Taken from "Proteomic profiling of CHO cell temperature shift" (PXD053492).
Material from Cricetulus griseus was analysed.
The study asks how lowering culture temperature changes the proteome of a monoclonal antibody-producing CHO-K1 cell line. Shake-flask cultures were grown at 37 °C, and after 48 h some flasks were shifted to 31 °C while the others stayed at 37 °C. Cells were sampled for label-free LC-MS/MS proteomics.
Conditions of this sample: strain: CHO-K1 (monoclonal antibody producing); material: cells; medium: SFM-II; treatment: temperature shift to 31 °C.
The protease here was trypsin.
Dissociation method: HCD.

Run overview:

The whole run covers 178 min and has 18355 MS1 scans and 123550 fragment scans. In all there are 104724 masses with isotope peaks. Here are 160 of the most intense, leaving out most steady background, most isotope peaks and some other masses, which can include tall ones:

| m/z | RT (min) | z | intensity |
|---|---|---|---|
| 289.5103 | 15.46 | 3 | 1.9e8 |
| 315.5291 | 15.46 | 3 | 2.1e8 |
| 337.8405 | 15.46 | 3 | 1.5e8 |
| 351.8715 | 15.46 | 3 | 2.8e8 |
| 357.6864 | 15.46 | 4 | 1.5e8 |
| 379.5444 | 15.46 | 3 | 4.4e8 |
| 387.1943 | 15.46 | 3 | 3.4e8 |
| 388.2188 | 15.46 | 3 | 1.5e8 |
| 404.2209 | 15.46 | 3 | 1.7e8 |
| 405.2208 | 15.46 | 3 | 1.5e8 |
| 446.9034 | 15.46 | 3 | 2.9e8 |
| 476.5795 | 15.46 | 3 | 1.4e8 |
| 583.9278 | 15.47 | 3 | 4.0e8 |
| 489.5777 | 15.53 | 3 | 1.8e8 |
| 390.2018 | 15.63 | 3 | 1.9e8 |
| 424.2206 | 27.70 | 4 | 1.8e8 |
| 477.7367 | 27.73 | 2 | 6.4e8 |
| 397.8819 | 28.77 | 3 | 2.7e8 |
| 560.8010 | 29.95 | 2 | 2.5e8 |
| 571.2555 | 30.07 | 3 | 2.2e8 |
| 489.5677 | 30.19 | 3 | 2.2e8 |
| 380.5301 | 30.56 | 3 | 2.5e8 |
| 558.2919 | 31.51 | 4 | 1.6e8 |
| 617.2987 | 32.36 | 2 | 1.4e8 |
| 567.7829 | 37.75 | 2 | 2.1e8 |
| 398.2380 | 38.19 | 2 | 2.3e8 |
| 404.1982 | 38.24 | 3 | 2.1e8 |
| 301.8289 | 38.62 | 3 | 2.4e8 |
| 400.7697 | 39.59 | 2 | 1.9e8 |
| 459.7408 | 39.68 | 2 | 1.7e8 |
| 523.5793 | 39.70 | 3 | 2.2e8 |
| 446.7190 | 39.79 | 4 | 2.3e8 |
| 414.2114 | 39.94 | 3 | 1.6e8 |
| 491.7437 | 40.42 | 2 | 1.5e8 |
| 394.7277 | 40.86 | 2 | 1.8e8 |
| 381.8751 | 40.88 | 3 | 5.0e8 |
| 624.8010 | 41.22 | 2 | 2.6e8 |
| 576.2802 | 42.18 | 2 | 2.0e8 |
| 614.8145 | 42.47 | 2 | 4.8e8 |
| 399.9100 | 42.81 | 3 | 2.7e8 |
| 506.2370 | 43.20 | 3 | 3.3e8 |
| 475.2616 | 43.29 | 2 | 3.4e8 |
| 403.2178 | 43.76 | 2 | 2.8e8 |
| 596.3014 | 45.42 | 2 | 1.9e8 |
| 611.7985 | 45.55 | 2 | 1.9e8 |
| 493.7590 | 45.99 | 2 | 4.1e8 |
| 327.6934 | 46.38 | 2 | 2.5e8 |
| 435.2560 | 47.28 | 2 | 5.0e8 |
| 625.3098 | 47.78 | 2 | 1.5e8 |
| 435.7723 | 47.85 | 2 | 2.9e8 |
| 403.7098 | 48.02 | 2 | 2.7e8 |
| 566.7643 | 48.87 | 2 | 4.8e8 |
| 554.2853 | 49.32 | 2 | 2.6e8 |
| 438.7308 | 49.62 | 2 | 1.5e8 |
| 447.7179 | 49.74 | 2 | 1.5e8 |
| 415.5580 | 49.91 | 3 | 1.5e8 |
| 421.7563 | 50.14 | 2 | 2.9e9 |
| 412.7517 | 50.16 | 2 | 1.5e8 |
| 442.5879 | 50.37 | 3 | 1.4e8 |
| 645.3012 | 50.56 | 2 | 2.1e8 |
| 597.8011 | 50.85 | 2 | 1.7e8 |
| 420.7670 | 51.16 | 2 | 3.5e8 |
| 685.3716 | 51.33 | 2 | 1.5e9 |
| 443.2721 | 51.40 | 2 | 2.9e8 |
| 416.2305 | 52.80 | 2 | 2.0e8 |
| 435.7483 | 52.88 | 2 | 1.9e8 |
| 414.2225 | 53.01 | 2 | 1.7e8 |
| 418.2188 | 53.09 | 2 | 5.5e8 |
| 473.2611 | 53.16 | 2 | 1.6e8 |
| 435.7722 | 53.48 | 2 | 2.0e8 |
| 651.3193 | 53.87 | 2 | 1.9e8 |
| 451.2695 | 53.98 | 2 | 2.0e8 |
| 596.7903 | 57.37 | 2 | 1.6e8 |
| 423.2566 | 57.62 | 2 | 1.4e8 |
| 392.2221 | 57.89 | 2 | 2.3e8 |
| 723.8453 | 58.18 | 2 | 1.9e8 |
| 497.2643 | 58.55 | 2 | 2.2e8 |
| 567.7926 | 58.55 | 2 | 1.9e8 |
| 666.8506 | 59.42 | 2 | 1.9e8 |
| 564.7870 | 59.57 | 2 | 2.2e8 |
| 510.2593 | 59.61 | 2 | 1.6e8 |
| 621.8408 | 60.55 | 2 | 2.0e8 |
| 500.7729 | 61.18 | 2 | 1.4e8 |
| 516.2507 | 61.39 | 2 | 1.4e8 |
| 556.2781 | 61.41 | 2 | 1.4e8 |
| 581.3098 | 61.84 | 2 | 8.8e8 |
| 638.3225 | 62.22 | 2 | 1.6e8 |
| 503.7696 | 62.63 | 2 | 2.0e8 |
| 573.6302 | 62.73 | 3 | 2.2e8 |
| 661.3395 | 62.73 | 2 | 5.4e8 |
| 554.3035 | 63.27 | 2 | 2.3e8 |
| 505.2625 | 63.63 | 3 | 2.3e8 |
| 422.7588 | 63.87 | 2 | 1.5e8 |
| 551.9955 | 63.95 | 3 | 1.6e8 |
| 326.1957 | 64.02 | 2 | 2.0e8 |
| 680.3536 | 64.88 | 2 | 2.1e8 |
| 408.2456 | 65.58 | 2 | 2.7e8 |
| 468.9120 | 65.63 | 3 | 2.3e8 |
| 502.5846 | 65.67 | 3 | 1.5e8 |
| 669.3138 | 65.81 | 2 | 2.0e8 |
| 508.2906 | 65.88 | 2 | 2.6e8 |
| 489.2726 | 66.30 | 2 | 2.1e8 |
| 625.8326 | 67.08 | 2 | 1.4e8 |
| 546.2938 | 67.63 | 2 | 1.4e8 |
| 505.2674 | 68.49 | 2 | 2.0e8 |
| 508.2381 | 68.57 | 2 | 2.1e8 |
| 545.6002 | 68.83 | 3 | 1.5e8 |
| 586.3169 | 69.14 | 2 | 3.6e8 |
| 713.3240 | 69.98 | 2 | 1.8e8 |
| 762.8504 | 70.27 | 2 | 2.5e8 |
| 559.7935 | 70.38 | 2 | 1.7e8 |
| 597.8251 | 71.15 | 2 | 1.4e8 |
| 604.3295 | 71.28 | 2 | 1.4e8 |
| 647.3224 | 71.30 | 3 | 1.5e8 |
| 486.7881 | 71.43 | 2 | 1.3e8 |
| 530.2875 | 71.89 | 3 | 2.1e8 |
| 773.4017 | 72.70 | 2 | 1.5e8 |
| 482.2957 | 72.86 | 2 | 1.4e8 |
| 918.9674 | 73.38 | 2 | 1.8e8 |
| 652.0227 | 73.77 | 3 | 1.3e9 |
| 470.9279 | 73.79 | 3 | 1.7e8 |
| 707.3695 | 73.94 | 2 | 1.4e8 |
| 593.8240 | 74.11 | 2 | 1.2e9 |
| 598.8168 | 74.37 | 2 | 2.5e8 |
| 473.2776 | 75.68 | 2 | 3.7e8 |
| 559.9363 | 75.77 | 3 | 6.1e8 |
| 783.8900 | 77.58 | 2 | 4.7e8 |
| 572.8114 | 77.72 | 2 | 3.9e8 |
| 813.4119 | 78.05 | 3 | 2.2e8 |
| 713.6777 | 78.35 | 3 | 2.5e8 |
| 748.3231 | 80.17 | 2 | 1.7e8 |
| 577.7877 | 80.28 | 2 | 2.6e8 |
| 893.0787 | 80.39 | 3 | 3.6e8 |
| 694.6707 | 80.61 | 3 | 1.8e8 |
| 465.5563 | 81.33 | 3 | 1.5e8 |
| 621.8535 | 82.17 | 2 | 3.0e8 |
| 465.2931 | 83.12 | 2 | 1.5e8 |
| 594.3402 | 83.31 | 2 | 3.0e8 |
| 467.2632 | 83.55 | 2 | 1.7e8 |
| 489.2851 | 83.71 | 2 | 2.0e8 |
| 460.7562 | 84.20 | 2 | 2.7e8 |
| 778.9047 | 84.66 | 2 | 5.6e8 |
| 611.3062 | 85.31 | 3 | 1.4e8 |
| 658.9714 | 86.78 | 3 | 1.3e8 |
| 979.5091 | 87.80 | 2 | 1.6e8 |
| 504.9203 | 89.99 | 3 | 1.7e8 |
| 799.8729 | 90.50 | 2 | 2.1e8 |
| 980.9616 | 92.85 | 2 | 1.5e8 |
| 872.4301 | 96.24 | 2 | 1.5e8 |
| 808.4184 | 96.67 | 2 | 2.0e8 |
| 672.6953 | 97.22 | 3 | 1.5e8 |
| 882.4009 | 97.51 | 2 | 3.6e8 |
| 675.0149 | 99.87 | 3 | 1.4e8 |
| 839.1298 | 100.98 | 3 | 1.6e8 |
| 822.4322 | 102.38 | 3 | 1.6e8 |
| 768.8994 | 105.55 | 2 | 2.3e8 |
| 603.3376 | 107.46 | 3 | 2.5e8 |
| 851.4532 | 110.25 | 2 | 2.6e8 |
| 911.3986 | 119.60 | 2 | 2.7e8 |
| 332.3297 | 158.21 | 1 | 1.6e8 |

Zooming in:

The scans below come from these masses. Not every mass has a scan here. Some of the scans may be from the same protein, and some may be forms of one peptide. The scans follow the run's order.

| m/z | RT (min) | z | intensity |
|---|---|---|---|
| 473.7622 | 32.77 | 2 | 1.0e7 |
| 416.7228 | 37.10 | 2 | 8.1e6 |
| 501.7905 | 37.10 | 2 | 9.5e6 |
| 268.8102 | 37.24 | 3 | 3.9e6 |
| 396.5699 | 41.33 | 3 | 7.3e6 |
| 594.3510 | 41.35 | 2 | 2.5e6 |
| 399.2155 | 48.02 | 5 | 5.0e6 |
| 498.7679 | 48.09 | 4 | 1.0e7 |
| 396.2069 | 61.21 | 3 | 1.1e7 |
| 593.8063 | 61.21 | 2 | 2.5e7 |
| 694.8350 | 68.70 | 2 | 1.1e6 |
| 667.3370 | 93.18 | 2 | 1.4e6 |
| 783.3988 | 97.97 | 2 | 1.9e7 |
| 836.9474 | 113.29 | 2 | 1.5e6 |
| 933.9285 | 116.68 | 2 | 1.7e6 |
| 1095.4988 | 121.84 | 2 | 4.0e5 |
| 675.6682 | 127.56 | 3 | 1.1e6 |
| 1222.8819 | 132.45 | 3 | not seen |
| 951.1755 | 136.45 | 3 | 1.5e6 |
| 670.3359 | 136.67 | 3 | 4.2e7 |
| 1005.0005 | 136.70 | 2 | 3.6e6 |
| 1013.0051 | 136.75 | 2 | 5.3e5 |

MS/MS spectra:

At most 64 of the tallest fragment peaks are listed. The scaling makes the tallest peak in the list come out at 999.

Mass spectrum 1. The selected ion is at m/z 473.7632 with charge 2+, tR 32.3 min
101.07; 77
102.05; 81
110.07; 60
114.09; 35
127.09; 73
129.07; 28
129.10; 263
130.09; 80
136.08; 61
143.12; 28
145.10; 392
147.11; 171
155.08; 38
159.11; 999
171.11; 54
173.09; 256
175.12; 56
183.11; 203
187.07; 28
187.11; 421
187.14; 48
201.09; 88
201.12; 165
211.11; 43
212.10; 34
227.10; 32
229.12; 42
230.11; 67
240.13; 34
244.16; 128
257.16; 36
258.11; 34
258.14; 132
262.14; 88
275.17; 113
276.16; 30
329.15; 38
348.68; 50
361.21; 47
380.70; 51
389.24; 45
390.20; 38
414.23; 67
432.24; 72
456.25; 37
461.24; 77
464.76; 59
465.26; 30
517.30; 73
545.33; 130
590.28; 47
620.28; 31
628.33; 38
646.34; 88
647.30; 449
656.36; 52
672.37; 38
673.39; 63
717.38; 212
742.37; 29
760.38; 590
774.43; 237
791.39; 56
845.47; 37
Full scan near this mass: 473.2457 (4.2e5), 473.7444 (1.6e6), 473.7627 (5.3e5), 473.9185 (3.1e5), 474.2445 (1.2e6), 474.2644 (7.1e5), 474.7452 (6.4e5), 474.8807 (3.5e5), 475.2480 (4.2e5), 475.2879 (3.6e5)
Rank 1: TATQLAVDK 0.99
Explained peaks: 145.10 is a2, 129.10 is y1-H2O, 173.09 is b2, 774.43 is y7, 147.11 is y1, 545.33 is y5, 262.14 is y2, 130.09 is y1-NH3, 101.07 is immonium Q, 432.24 is y4, 414.23 is y4-H2O, 673.39 is y6, 464.76 is parent-H2O^2+, 656.36 is y6-NH3, 361.21 is y3, 155.08 is b2-H2O, 845.47 is y8
Probable second peptide in the scan: SVLGEADQK/2 at m/z 473.74, with 187.11 is b2, 275.17 is y2, 390.20 is y3, 461.24 is y4, 590.28 is y5, 647.30 is y6, 760.38 is y7

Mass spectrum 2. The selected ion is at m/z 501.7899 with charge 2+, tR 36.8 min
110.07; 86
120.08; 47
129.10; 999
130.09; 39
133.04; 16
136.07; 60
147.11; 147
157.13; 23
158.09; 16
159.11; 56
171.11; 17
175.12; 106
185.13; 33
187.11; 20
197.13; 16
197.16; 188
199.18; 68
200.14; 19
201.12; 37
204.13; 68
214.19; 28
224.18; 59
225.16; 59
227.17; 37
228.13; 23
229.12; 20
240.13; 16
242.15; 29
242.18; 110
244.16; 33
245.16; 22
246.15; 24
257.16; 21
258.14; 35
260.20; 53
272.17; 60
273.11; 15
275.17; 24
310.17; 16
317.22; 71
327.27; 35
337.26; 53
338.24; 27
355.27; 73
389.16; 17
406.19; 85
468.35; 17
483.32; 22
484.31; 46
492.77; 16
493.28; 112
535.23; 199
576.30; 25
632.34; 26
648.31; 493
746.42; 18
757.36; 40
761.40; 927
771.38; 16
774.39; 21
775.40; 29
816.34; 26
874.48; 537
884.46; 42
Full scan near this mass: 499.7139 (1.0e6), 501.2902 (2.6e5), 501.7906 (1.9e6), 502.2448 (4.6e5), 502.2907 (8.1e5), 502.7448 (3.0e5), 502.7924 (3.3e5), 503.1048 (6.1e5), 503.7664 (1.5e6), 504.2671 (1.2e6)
Rank 1: KLILEC(cam)AR 0.99
Explained peaks: 761.40 is y6, 874.48 is y7, 648.31 is y5, 535.23 is y4, 493.28 is parent-NH3^2+, 242.18 is b2, 175.12 is y1, 406.19 is y3, 355.27 is b3, 199.18 is internal-LI-CO, 225.16 is b2-NH3, 224.18 is b2-H2O, 337.26 is b3-H2O, 227.17 is internal-LI, 327.27 is a3, 214.19 is a2, 338.24 is b3-NH3, 246.15 is y2, 389.16 is y3-NH3, 468.35 is b4, 133.04 is immonium C(cam), 158.09 is y1-NH3

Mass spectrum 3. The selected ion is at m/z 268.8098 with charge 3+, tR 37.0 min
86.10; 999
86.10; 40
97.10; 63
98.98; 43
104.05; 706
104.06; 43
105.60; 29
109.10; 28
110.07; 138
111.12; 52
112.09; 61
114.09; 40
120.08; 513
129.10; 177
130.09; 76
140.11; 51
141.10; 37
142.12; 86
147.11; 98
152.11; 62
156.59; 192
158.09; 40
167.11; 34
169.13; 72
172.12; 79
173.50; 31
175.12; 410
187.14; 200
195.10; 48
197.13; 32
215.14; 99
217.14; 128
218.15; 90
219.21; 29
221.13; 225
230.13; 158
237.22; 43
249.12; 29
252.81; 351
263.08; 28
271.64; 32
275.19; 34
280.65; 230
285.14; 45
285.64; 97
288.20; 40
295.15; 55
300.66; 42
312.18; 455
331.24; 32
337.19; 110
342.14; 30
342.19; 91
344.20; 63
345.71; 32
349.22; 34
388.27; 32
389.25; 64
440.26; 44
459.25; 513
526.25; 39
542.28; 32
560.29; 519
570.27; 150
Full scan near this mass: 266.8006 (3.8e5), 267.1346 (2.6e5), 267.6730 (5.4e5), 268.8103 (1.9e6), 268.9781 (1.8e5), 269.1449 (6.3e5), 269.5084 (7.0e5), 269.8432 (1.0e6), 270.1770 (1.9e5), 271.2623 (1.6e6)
Rank 1: no confident match

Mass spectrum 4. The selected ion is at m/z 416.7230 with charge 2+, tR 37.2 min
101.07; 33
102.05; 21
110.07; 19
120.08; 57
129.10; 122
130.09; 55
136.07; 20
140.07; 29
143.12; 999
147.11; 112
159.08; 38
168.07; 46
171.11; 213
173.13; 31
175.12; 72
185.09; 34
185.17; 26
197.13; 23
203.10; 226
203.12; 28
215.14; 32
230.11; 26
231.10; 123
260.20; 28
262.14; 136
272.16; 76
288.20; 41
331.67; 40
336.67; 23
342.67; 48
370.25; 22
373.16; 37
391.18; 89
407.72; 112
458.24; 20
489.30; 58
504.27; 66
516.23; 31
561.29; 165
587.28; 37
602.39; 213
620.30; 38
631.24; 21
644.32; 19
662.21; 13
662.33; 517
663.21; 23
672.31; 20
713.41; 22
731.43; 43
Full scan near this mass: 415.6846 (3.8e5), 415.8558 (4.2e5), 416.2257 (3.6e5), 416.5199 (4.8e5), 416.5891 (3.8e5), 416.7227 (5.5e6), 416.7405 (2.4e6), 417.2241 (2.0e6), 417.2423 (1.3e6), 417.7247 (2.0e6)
Rank 1: GITGIEDK 0.99
Explained peaks: 143.12 is a2, 662.33 is y6, 171.11 is b2, 561.29 is y5, 262.14 is y2, 129.10 is y1-H2O, 407.72 is parent-H2O^2+, 147.11 is y1, 391.18 is y3, 272.16 is b3, 504.27 is y4, 130.09 is y1-NH3, 331.67 is y6^2+, 159.08 is internal-TG, 215.14 is internal-IT, 197.13 is internal-IT-H2O, 102.05 is immonium E, 644.32 is y6-H2O

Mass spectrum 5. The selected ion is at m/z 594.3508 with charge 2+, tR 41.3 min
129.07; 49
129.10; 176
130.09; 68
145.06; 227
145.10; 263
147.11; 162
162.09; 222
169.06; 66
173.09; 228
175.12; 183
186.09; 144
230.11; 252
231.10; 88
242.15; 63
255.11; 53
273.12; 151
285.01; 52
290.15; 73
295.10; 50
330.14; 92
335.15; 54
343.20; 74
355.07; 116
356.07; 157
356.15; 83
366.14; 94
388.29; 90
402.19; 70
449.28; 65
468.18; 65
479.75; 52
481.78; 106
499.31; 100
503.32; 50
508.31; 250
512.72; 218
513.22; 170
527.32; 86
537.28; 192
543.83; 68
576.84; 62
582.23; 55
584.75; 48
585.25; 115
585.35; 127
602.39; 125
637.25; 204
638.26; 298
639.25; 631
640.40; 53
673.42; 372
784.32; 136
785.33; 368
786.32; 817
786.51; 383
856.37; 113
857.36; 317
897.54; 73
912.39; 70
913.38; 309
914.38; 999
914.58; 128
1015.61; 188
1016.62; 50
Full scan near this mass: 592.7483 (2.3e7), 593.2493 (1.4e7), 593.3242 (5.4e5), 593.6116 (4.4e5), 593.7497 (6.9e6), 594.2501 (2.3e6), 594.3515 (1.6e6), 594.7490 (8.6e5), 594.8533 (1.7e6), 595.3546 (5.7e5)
Against scan 1, the neutral mass is about 241.18 Da heavier. Shared peaks include scan 1's b2 and y1. Shifted by that mass: scan 1's y2 to 503.32 (y4 here), y3 to 602.39 (y5 here), y4 to 673.42 (y6 here), y5 to 786.51 (y7 here), y6 to 914.58 (y8 here).
Rank 1: TATQLAVDKIK 0.99
Explained peaks: 786.51 is y7, 673.42 is y6, 145.10 is a2, 508.31 is y9^2+, 173.09 is b2, 1015.61 is y9, 129.10 is y1-H2O, 147.11 is y1, 914.58 is y8, 585.35 is parent-H2O^2+, 602.39 is y5, 499.31 is y9-H2O^2+, 388.29 is y3, 343.20 is internal-TQL, 897.54 is y8-NH3, 130.09 is y1-NH3, 543.83 is y10^2+, 449.28 is y8-NH3^2+, 503.32 is y4

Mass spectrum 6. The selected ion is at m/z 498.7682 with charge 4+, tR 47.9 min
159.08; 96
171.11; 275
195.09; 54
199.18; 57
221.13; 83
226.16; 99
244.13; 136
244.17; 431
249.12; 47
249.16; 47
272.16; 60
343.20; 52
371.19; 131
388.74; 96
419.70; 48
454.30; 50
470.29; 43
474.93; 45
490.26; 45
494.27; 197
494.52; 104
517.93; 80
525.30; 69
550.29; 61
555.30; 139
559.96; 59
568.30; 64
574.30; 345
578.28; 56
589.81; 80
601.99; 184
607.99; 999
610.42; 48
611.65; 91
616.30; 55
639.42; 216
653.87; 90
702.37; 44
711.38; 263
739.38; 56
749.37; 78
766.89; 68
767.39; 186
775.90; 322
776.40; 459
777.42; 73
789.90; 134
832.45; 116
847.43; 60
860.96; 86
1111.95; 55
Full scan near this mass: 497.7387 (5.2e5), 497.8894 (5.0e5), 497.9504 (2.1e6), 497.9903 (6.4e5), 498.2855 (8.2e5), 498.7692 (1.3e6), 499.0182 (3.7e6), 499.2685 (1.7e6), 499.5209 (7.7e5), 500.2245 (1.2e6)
Rank 1: GITGIEDKESWHGKPLPK 0.99
Explained peaks: 607.99 is y16^3+, 244.17 is y2, 574.30 is y15^3+, 775.90 is y13^2+, 171.11 is b2, 711.38 is y12^2+, 639.42 is y6, 494.27 is parent-H2O^4+, 767.39 is y13-NH3^2+, 555.30 is y14^3+, 244.13 is internal-DK, 832.45 is y14^2+, 494.52 is parent-NH3^4+, 226.16 is y2-H2O, 388.74 is y7^2+, 159.08 is internal-TG, 653.87 is y11^2+, 860.96 is y15^2+, 589.81 is y10^2+, 525.30 is y9^2+, 766.89 is y13-H2O^2+, 272.16 is b3, 195.09 is internal-HG, 454.30 is y4, 702.37 is y12-H2O^2+

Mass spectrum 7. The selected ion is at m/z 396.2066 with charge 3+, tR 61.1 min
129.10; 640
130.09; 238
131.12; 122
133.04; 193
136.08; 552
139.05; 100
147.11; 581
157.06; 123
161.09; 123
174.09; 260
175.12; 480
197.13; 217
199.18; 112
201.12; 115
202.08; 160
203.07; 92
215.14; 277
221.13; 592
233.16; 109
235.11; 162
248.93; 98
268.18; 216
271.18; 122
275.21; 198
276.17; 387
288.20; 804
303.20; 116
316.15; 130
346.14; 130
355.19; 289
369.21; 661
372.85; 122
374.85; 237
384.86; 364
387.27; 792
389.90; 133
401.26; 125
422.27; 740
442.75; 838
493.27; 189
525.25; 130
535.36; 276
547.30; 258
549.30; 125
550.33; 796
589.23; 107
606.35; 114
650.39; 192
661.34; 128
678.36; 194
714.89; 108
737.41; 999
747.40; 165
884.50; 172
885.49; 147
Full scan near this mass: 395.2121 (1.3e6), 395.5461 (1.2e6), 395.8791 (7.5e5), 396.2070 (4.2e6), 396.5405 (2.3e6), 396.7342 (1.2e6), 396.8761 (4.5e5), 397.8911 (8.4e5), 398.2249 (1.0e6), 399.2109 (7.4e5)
Rank 1: NSTFSDIFKK 0.99
Explained peaks: 737.41 is y6, 442.75 is y7^2+, 422.27 is y3, 369.21 is y6^2+, 129.10 is y1-H2O, 147.11 is y1, 535.36 is y4, 174.09 is a2, 130.09 is y1-NH3, 268.18 is y4^2+, 275.21 is y2, 650.39 is y5, 493.27 is y8^2+, 884.50 is y7, 202.08 is b2, 316.15 is internal-SDI

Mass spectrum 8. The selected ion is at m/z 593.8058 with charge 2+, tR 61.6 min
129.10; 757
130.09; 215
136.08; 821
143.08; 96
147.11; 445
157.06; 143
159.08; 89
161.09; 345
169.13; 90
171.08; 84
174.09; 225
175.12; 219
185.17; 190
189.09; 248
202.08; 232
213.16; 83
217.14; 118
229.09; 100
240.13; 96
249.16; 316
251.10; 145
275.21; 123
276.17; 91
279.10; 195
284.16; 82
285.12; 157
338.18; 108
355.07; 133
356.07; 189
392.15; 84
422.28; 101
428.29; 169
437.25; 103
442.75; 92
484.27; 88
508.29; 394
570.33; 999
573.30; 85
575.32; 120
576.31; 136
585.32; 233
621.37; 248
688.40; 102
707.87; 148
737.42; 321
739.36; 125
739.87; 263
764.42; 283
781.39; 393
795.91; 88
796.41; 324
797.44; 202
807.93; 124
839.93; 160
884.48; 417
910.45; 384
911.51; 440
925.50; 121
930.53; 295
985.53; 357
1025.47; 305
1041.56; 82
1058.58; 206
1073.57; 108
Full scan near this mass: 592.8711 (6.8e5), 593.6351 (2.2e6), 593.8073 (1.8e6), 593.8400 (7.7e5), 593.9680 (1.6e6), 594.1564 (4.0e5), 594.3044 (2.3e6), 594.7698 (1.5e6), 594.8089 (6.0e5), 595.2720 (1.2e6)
Same neutral mass as scan 7, at another charge. Shared peaks include scan 7's b2, y1, y2, y3, y6, y7 and y7^2+.
Rank 1: NSTFSDIFKK 0.99
Explained peaks: 129.10 is y1-H2O, 147.11 is y1, 884.48 is y7, 985.53 is y8, 737.42 is y6, 202.08 is b2, 174.09 is a2, 130.09 is y1-NH3, 285.12 is b3-H2O, 275.21 is y2, 422.28 is y3, 442.75 is y7^2+, 484.27 is y8-H2O^2+
Probable second peptide in the scan: YDEC(cam)LAVYR/2 at m/z 594.77, with 175.12 is y1, 279.10 is b2, 338.18 is y2, 437.25 is y3, 508.29 is y4, 621.37 is y5, 781.39 is y6, 910.45 is y7, 1025.47 is y8

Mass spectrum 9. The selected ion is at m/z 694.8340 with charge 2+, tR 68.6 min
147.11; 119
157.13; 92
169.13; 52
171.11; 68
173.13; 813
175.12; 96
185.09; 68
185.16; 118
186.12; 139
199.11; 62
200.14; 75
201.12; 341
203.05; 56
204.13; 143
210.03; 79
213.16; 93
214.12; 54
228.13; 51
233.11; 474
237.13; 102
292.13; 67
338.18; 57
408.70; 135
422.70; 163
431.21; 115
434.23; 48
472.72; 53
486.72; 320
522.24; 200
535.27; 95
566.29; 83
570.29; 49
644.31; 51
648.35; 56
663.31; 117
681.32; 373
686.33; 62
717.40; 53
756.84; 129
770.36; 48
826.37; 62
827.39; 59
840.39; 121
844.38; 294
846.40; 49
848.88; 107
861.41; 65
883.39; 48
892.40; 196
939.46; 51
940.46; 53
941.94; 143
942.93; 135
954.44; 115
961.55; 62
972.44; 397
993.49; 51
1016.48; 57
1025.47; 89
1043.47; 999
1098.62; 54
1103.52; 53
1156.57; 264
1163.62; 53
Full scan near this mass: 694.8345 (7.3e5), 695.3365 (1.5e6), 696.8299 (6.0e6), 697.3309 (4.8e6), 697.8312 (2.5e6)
Rank 1: VHTVEDYQAIVD 0.99
Explained peaks: 1043.47 is b9, 173.13 is internal-TV-CO, 233.11 is y2, 972.44 is b8, 681.32 is b6, 201.12 is internal-TV, 486.72 is b8^2+, 844.38 is b7, 1156.57 is b10, 522.24 is b9^2+, 422.70 is b7^2+, 185.16 is internal-IV-CO, 663.31 is b6-H2O, 954.44 is b8-H2O, 237.13 is b2, 213.16 is internal-IV, 1025.47 is b9-H2O, 566.29 is b5, 292.13 is internal-YQ, 826.37 is b7-H2O, 686.33 is parent-NH3^2+, 338.18 is b3

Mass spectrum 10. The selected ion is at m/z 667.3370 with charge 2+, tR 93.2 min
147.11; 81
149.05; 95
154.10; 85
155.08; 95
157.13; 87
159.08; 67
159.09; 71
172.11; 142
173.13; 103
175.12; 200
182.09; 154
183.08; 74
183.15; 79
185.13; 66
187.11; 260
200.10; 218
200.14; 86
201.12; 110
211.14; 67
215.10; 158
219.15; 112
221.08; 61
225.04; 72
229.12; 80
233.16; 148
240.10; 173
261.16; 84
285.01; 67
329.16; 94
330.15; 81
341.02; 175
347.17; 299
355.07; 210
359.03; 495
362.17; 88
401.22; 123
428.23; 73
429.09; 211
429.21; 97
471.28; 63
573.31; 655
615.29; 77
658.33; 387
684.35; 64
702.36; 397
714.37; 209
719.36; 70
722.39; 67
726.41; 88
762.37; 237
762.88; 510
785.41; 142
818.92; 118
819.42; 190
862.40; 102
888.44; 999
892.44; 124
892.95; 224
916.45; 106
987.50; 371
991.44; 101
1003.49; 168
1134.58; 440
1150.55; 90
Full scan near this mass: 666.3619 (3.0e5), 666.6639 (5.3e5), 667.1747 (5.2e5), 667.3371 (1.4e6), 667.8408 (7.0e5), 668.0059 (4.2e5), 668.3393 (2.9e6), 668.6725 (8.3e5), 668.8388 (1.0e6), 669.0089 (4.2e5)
Rank 1: QAFVWEPAMVR 0.99
Explained peaks: 888.44 is y7, 573.31 is y5, 1134.58 is y9, 702.36 is y6, 658.33 is parent-H2O^2+, 987.50 is y8, 347.17 is b3, 200.10 is b2, 175.12 is y1, 182.09 is b2-H2O, 172.11 is a2, 429.21 is b4-NH3, 329.16 is b3-H2O, 330.15 is b3-NH3, 615.29 is b5-NH3, 183.08 is b2-NH3, 428.23 is b4-H2O, 159.09 is immonium W, 684.35 is y6-H2O

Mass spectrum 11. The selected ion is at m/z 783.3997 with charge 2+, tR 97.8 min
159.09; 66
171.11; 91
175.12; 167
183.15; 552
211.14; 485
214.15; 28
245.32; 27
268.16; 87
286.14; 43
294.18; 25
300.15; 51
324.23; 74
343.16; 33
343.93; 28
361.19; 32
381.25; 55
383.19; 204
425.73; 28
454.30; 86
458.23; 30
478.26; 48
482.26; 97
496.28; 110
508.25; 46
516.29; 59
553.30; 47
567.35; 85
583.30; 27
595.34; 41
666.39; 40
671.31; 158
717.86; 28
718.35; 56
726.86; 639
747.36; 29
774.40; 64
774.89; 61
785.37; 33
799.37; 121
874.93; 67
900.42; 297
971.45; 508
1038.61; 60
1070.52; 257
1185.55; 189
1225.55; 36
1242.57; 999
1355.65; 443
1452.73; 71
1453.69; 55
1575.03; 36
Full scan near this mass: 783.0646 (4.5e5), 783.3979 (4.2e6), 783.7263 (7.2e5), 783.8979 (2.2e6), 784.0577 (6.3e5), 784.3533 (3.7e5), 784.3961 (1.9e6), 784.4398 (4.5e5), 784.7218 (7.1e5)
Rank 1: LPIGDVATQYFADR 0.99
Explained peaks: 1242.57 is y11, 726.86 is y13^2+, 183.15 is a2, 971.45 is y8, 211.14 is b2, 1355.65 is y12, 900.42 is y7, 1070.52 is y9, 383.19 is internal-PIGD, 1185.55 is y10, 175.12 is y1, 671.31 is y5, 799.37 is y6, 496.28 is b5, 482.26 is internal-PIGDV, 171.11 is internal-IG, 268.16 is internal-PIG, 567.35 is a6, 324.23 is b3, 774.40 is parent-H2O^2+, 774.89 is parent-NH3^2+, 381.25 is b4, 478.26 is b5-H2O, 553.30 is internal-PIGDVA, 508.25 is y4, 595.34 is b6, 666.39 is b7, 1225.55 is y11-NH3, 343.16 is internal-GDVA, 361.19 is y3, 717.86 is y13-H2O^2+

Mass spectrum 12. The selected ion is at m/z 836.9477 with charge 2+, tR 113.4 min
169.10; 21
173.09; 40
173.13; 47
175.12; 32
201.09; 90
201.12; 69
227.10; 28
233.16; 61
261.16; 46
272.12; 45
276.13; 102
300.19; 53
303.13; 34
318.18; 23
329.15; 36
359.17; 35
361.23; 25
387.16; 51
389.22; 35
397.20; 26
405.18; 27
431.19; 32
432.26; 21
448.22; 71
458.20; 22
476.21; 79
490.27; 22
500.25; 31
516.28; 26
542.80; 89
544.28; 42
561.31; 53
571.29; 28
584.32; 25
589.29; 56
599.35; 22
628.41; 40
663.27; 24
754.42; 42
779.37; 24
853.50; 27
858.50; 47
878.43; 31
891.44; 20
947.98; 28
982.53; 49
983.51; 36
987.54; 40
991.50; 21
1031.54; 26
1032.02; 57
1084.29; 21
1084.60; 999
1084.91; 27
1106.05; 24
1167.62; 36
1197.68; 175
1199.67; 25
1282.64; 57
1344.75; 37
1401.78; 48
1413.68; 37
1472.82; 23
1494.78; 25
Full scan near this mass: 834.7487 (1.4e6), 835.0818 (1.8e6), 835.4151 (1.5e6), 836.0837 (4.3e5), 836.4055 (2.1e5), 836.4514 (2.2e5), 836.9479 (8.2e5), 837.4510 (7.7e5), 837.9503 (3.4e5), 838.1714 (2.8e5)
Rank 1: AEAGFLPETELLNLR 0.99
Explained peaks: 1084.60 is y9, 1197.68 is y10, 276.13 is internal-AGF, 201.09 is b2, 542.80 is y9^2+, 476.21 is b5, 448.22 is a5, 233.16 is internal-FL-CO, 589.29 is b6, 561.31 is a6, 1401.78 is y12, 858.50 is y7, 261.16 is internal-FL, 272.12 is b3, 628.41 is y5, 987.54 is y8, 173.09 is a2, 1344.75 is y11, 329.15 is b4, 389.22 is internal-AGFL, 175.12 is y1, 227.10 is internal-PE, 571.29 is b6-H2O, 405.18 is internal-EAGF, 1472.82 is y13, 318.18 is internal-GFL, 599.35 is y10^2+, 458.20 is b5-H2O

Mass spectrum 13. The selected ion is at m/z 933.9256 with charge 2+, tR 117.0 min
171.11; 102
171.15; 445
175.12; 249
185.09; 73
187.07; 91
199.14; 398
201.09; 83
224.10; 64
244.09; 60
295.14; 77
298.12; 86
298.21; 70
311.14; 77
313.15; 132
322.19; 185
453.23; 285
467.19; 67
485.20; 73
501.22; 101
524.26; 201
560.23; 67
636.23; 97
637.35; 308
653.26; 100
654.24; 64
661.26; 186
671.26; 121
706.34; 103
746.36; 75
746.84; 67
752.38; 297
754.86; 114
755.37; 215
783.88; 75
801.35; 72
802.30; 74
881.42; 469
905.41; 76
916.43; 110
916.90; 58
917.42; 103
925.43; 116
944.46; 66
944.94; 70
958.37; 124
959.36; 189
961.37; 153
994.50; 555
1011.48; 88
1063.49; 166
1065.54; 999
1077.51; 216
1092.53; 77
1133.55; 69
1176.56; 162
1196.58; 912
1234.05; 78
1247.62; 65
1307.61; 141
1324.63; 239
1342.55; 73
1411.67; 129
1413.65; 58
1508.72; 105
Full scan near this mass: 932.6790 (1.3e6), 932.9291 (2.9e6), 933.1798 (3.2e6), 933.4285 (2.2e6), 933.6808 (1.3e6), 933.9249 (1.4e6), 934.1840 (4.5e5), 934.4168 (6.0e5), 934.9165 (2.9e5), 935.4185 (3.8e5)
Rank 1: GEDGPSQMALEDLAMFR 0.90
Explained peaks: 1065.54 is y9, 1196.58 is y10, 994.50 is y8, 881.42 is y7, 637.35 is y5, 752.38 is y6, 453.23 is y3, 175.12 is y1, 1324.63 is y11, 524.26 is y4, 322.19 is y2, 1307.61 is y11-NH3, 313.15 is internal-PSQ, 1411.67 is y12, 671.26 is b7, 754.86 is y13^2+, 1508.72 is y13, 706.34 is y12^2+, 653.26 is b7-H2O, 187.07 is b2, 295.14 is internal-PSQ-H2O, 905.41 is y16^2+, 802.30 is b8, 185.09 is internal-PS

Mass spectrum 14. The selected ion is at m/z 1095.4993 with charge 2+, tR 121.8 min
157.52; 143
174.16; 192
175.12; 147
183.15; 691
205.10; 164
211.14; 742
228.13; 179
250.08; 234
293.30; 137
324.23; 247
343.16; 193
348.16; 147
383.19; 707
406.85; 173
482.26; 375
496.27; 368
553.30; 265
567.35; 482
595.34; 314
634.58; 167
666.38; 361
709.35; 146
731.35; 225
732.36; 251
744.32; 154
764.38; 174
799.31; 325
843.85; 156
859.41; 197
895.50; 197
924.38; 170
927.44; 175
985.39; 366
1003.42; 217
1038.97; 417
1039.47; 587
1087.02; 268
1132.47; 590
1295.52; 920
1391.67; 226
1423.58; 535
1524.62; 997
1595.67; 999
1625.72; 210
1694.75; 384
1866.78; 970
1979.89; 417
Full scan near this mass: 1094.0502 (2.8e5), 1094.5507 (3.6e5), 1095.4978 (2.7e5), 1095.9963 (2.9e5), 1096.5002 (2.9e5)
Compared with scan 11, this peptide measures about 624.20 Da heavier. Shared peaks include that scan's b2, b3, b5, b6 and b7. Moved by the same mass: that scan's y1 to 799.31 (y6 here), y3 to 985.39 (y8 here), y4 to 1132.47 (y9 here), y5 to 1295.52 (y10 here), y6 to 1423.58 (y11 here).
Rank 1: LPIGDVATQYFADRDMFC(cam)A 0.99
Explained peaks: 1595.67 is y13, 1524.62 is y12, 1866.78 is y16, 1295.52 is y10, 211.14 is b2, 383.19 is internal-PIGD, 183.15 is a2, 1132.47 is y9, 1039.47 is y18^2+ isotope, 1423.58 is y11, 567.35 is a6, 1979.89 is y17, 1038.97 is y18^2+, 1694.75 is y14, 482.26 is internal-PIGDV, 496.27 is b5, 985.39 is y8, 666.38 is b7, 799.31 is y6, 595.34 is b6, 553.30 is internal-PIGDVA, 324.23 is b3, 250.08 is y2, 1391.67 is b13, 895.50 is b9, 343.16 is internal-GDVA

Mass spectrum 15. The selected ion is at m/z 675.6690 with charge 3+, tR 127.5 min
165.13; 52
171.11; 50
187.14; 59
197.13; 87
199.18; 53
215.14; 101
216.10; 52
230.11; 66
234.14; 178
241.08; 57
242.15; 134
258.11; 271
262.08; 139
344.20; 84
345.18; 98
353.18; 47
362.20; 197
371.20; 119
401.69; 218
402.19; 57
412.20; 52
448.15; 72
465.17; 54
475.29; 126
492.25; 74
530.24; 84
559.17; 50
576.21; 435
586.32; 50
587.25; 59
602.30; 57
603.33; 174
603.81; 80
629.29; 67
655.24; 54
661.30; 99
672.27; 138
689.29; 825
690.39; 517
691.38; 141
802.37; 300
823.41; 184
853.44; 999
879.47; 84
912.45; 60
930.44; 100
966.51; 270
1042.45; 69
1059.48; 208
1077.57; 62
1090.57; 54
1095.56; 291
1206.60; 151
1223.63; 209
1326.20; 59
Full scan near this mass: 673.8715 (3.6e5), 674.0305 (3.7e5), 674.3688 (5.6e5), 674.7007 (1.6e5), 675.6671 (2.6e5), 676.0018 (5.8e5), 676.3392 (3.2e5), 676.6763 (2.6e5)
Rank 1: NM(ox)ADQIIQEIYSQIQSK 0.99
Explained peaks: 853.44 is y7, 689.29 is b6, 576.21 is b5, 802.37 is b7, 1095.56 is y9, 258.11 is internal-QE, 966.51 is y8, 1223.63 is y10, 1059.48 is b9, 362.20 is y3, 234.14 is y2, 1206.60 is y10-NH3, 262.08 is b2, 672.27 is b6-NH3, 242.15 is internal-QI, 475.29 is y4, 930.44 is b8, 661.30 is a6, 345.18 is y3-NH3, 344.20 is y3-H2O, 603.81 is y10-NH3^2+, 492.25 is internal-IYSQ, 448.15 is b4, 1042.45 is b9-NH3, 230.11 is internal-QE-CO, 216.10 is internal-SQ, 586.32 is y5-NH3

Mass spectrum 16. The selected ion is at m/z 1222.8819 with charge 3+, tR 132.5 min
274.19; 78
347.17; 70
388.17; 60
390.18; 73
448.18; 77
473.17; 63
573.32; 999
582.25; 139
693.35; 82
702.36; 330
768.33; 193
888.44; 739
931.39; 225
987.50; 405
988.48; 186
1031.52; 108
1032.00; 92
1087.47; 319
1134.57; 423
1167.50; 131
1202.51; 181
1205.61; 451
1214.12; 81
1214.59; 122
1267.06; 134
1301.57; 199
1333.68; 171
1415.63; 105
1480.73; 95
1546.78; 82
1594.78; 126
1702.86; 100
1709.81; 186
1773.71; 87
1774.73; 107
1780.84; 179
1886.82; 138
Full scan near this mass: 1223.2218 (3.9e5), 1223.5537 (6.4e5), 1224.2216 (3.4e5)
Compared with scan 10, this peptide measures about 2332.96 Da heavier. The peaks in common include that scan's y5, y6, y7, y8 and y9.
Rank 1: HAQGGMWYGVDVNNEDIADNFQAFVWEPAMVR 0.99
Explained peaks: 573.32 is y5, 888.44 is y7, 1205.61 is y10, 1134.57 is y9, 987.50 is y8, 702.36 is y6, 1087.47 is b10, 931.39 is b8, 1301.57 is b12, 768.33 is b7, 1709.81 is y14, 1202.51 is b11, 1780.84 is y15, 1333.68 is y11, 582.25 is b6, 1886.82 is b17, 1267.06 is b23^2+, 1167.50 is b21^2+, 1594.78 is y13, 1415.63 is b13, 1480.73 is y12, 1773.71 is b16, 274.19 is y2, 448.18 is internal-ADNF, 390.18 is internal-NFQ, 347.17 is internal-FQA

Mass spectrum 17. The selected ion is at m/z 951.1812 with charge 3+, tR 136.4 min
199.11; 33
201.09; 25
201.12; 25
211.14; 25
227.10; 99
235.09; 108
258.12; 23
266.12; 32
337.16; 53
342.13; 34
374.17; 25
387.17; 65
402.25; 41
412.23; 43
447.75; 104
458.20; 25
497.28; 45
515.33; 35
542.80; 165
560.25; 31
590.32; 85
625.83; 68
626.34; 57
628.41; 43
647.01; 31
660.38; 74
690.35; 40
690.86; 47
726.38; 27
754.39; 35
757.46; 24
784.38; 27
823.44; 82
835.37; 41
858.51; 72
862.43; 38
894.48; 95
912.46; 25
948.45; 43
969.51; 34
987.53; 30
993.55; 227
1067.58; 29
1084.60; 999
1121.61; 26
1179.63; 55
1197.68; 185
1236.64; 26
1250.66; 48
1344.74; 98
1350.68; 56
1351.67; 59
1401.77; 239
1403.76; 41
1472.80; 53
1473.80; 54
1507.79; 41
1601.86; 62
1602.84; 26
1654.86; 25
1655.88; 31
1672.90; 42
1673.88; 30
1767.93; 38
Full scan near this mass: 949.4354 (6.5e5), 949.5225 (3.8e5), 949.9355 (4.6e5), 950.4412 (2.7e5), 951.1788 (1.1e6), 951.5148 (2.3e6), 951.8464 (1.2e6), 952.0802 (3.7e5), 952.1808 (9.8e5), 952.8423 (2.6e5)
Relative to scan 12, the neutral mass is about 1178.64 Da heavier. The peaks in common include that scan's y7, y8, y9, y9^2+, y10, y11, y12 and y13. Moved by the same mass: that scan's b4 to 1507.79 (b15 here), b5 to 1654.86 (b16 here), b6 to 1767.93 (b17 here).
Rank 1: GHAAPILYAVWAEAGFLPETELLNLR 0.90
Explained peaks: 1084.60 is y9, 1401.77 is y12, 993.55 is b10, 1197.68 is y10, 542.80 is y9^2+, 447.75 is b9^2+, 227.10 is internal-PE, 1344.74 is y11, 894.48 is b9, 590.32 is b11^2+, 823.44 is b8, 660.38 is b7, 858.51 is y7, 625.83 is b12^2+, 387.17 is internal-WAE, 1601.86 is y14, 1179.63 is b11, 1473.80 is y13 isotope, 1472.80 is y13, 337.16 is b4, 1250.66 is b12, 497.28 is b10^2+, 412.23 is b8^2+, 628.41 is y5, 1672.90 is y15, 402.25 is y3, 1507.79 is b15, 690.35 is b13^2+, 1767.93 is b17, 515.33 is y4, 754.39 is b15^2+, 199.11 is internal-PE-CO, 266.12 is b3, 1655.88 is y15-NH3, 987.53 is y8, 1067.58 is y9-NH3, 211.14 is internal-PI, 1654.86 is b16, 458.20 is internal-WAEA, 201.09 is internal-AE, 757.46 is y6, 258.12 is internal-WA

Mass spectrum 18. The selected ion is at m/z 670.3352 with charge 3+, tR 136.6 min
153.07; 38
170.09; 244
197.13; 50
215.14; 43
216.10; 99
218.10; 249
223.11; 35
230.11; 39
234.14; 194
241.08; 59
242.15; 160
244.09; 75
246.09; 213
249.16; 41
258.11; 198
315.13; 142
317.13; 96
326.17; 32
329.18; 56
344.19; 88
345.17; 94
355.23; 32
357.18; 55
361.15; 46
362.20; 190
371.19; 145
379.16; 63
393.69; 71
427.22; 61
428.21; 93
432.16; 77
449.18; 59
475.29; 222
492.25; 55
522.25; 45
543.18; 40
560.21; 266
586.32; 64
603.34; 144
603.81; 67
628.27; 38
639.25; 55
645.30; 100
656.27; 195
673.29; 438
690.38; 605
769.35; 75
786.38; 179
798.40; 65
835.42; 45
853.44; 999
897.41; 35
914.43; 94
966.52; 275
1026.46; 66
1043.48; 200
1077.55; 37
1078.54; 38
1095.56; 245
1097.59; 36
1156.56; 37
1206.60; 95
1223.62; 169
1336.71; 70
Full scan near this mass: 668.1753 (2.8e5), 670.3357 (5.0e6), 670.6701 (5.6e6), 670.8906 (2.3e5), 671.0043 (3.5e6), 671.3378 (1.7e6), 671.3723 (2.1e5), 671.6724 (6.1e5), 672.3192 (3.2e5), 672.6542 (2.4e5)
Against scan 15, this peptide measures about 16.00 Da lighter. The peaks in common include scan 15's y2, y3, y4, y7, y8, y9 and y10. Shifted by that mass: scan 15's b2 to 246.09, b4 to 432.16, b5 to 560.21, b6 to 673.29, b7 to 786.38.
Rank 1: NMADQIIQEIYSQIQSK 0.99
Explained peaks: 853.44 is y7, 690.38 is y6, 673.29 is b6, 966.52 is y8, 560.21 is b5, 218.10 is a2, 1095.56 is y9, 475.29 is y4, 246.09 is b2, 1043.48 is b9, 258.11 is internal-QE, 656.27 is b6-NH3, 234.14 is y2, 362.20 is y3, 786.38 is b7, 1223.62 is y10, 242.15 is internal-QI, 371.19 is internal-IQE, 603.34 is y5, 315.13 is internal-ADQ, 645.30 is a6, 216.10 is internal-SQ, 317.13 is b3, 1206.60 is y10-NH3, 914.43 is b8, 345.17 is y3-NH3, 428.21 is internal-ADQI, 344.19 is y3-H2O, 432.16 is b4, 769.35 is b7-NH3, 244.09 is internal-DQ, 1336.71 is y11, 1026.46 is b9-NH3, 586.32 is y5-NH3, 379.16 is internal-YSQ, 427.22 is y7^2+, 329.18 is internal-SQI, 492.25 is internal-IYSQ, 357.18 is internal-DQI, 361.15 is internal-YSQ-H2O, 835.42 is y7-H2O, 543.18 is b5-NH3, 230.11 is internal-QE-CO, 1078.54 is y9-NH3, 1077.55 is y9-H2O, 1156.56 is b10, 897.41 is b8-NH3, 355.23 is internal-QII

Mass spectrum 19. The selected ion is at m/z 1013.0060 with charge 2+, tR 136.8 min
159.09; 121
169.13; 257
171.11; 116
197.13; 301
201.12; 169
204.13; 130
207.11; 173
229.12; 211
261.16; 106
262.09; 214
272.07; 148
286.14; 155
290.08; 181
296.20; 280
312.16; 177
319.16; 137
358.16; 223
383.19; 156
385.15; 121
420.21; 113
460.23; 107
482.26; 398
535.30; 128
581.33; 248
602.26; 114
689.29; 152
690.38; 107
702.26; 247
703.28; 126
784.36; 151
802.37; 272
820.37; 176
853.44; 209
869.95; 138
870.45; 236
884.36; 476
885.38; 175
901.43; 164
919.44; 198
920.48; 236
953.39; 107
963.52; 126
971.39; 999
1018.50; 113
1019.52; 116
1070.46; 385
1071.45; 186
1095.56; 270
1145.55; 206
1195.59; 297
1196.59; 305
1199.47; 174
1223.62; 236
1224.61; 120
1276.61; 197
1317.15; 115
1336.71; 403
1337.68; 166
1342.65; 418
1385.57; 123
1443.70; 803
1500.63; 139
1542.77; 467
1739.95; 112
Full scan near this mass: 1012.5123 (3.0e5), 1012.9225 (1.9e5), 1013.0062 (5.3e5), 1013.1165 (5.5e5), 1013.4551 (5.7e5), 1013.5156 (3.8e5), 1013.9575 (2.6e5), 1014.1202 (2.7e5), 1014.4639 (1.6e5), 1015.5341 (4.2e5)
Same neutral mass as scan 15, at another charge, but 9 min later. Recurring here: that scan's b2, b6, b7, y7, y9 and y10.
Rank 1: NM(ox)ADQIIQEIYSQIQSK 0.90
Explained peaks: 1336.71 is y11, 802.37 is b7, 1095.56 is y9, 1223.62 is y10, 262.09 is b2, 853.44 is y7, 689.29 is b6, 784.36 is b7-H2O, 690.38 is y6

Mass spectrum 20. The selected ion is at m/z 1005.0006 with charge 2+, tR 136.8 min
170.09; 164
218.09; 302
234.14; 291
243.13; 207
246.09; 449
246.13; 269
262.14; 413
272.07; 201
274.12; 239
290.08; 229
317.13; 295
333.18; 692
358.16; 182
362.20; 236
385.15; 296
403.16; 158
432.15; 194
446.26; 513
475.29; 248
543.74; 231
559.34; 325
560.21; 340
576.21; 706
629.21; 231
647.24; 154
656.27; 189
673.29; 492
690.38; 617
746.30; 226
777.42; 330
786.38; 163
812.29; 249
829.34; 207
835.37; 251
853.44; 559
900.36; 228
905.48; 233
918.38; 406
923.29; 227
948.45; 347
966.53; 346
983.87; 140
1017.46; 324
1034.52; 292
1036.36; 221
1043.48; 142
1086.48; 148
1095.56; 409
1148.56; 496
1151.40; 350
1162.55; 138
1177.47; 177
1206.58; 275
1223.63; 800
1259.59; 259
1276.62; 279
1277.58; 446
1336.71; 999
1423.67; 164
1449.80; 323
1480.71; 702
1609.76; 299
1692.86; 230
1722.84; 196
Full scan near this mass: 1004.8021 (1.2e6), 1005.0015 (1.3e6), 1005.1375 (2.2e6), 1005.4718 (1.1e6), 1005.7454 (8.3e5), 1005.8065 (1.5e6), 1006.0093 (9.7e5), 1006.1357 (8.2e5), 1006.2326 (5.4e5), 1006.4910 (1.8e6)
Same neutral mass as scan 18, in a different charge state and at about the same time. Shared peaks include that scan's y3, y4, y6, y7, y8, y9, y10 and y11.
Rank 1: NMADQIIQEIYSQIQSK 0.99
Explained peaks: 1336.71 is y11, 1223.63 is y10, 690.38 is y6, 853.44 is y7, 673.29 is b6, 246.09 is b2, 1095.56 is y9, 966.53 is y8, 560.21 is b5, 1449.80 is y12, 218.09 is a2, 317.13 is b3, 234.14 is y2, 1206.58 is y10-NH3, 475.29 is y4, 362.20 is y3, 1692.86 is y14, 432.15 is b4, 656.27 is b6-NH3, 786.38 is b7, 1043.48 is b9

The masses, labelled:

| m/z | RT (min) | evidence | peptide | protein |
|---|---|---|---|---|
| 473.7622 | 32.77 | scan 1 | TATQLAVDK | Cct7 |
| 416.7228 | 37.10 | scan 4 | GITGIEDK | Tkt |
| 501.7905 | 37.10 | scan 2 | KLILEC(cam)AR | Tkt |
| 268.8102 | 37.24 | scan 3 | not assigned | - |
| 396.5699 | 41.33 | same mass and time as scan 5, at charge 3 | TATQLAVDKIK | Cct7 |
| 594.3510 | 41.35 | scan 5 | TATQLAVDKIK | Cct7 |
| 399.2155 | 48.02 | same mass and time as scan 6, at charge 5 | GITGIEDKESWHGKPLPK | Tkt |
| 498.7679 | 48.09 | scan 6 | GITGIEDKESWHGKPLPK | Tkt |
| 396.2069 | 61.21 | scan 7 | NSTFSDIFKK | Tkt |
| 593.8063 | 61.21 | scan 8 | NSTFSDIFKK | Tkt |
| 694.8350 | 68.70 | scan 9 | VHTVEDYQAIVD | Cct7 |
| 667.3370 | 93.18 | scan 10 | QAFVWEPAMVR | Cct7 |
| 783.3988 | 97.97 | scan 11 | LPIGDVATQYFADR | Cct7 |
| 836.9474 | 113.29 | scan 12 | AEAGFLPETELLNLR | Tkt |
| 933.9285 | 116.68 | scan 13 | GEDGPSQMALEDLAMFR | Tkt |
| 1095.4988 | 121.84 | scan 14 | LPIGDVATQYFADRDMFC(cam)A | Cct7 |
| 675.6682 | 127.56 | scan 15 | NM(ox)ADQIIQEIYSQIQSK | Tkt |
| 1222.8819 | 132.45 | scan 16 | HAQGGMWYGVDVNNEDIADNFQAFVWEPAMVR | Cct7 |
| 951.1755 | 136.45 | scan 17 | GHAAPILYAVWAEAGFLPETELLNLR | Tkt |
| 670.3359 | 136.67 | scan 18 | NMADQIIQEIYSQIQSK | Tkt |
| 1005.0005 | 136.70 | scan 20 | NMADQIIQEIYSQIQSK | Tkt |
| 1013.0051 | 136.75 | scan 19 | NM(ox)ADQIIQEIYSQIQSK | Tkt |

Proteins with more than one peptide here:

- Scans 1, 5, 9, 10, 11, 14 and 16: 7 peptides of T-complex protein 1 subunit eta (Cct7, A0A8C2LPX1). These scans cover residues 127-137, 257-268, 293-311 and 468-499 of its 543 residues.
- Scans 2, 4, 6, 7, 8, 12, 13, 15, 17, 18, 19 and 20: 8 peptides of Transketolase (Tkt, G3GUU5). These scans cover residues 76-101, 247-281, 344-353, 422-438 and 543-550 of its 623 residues.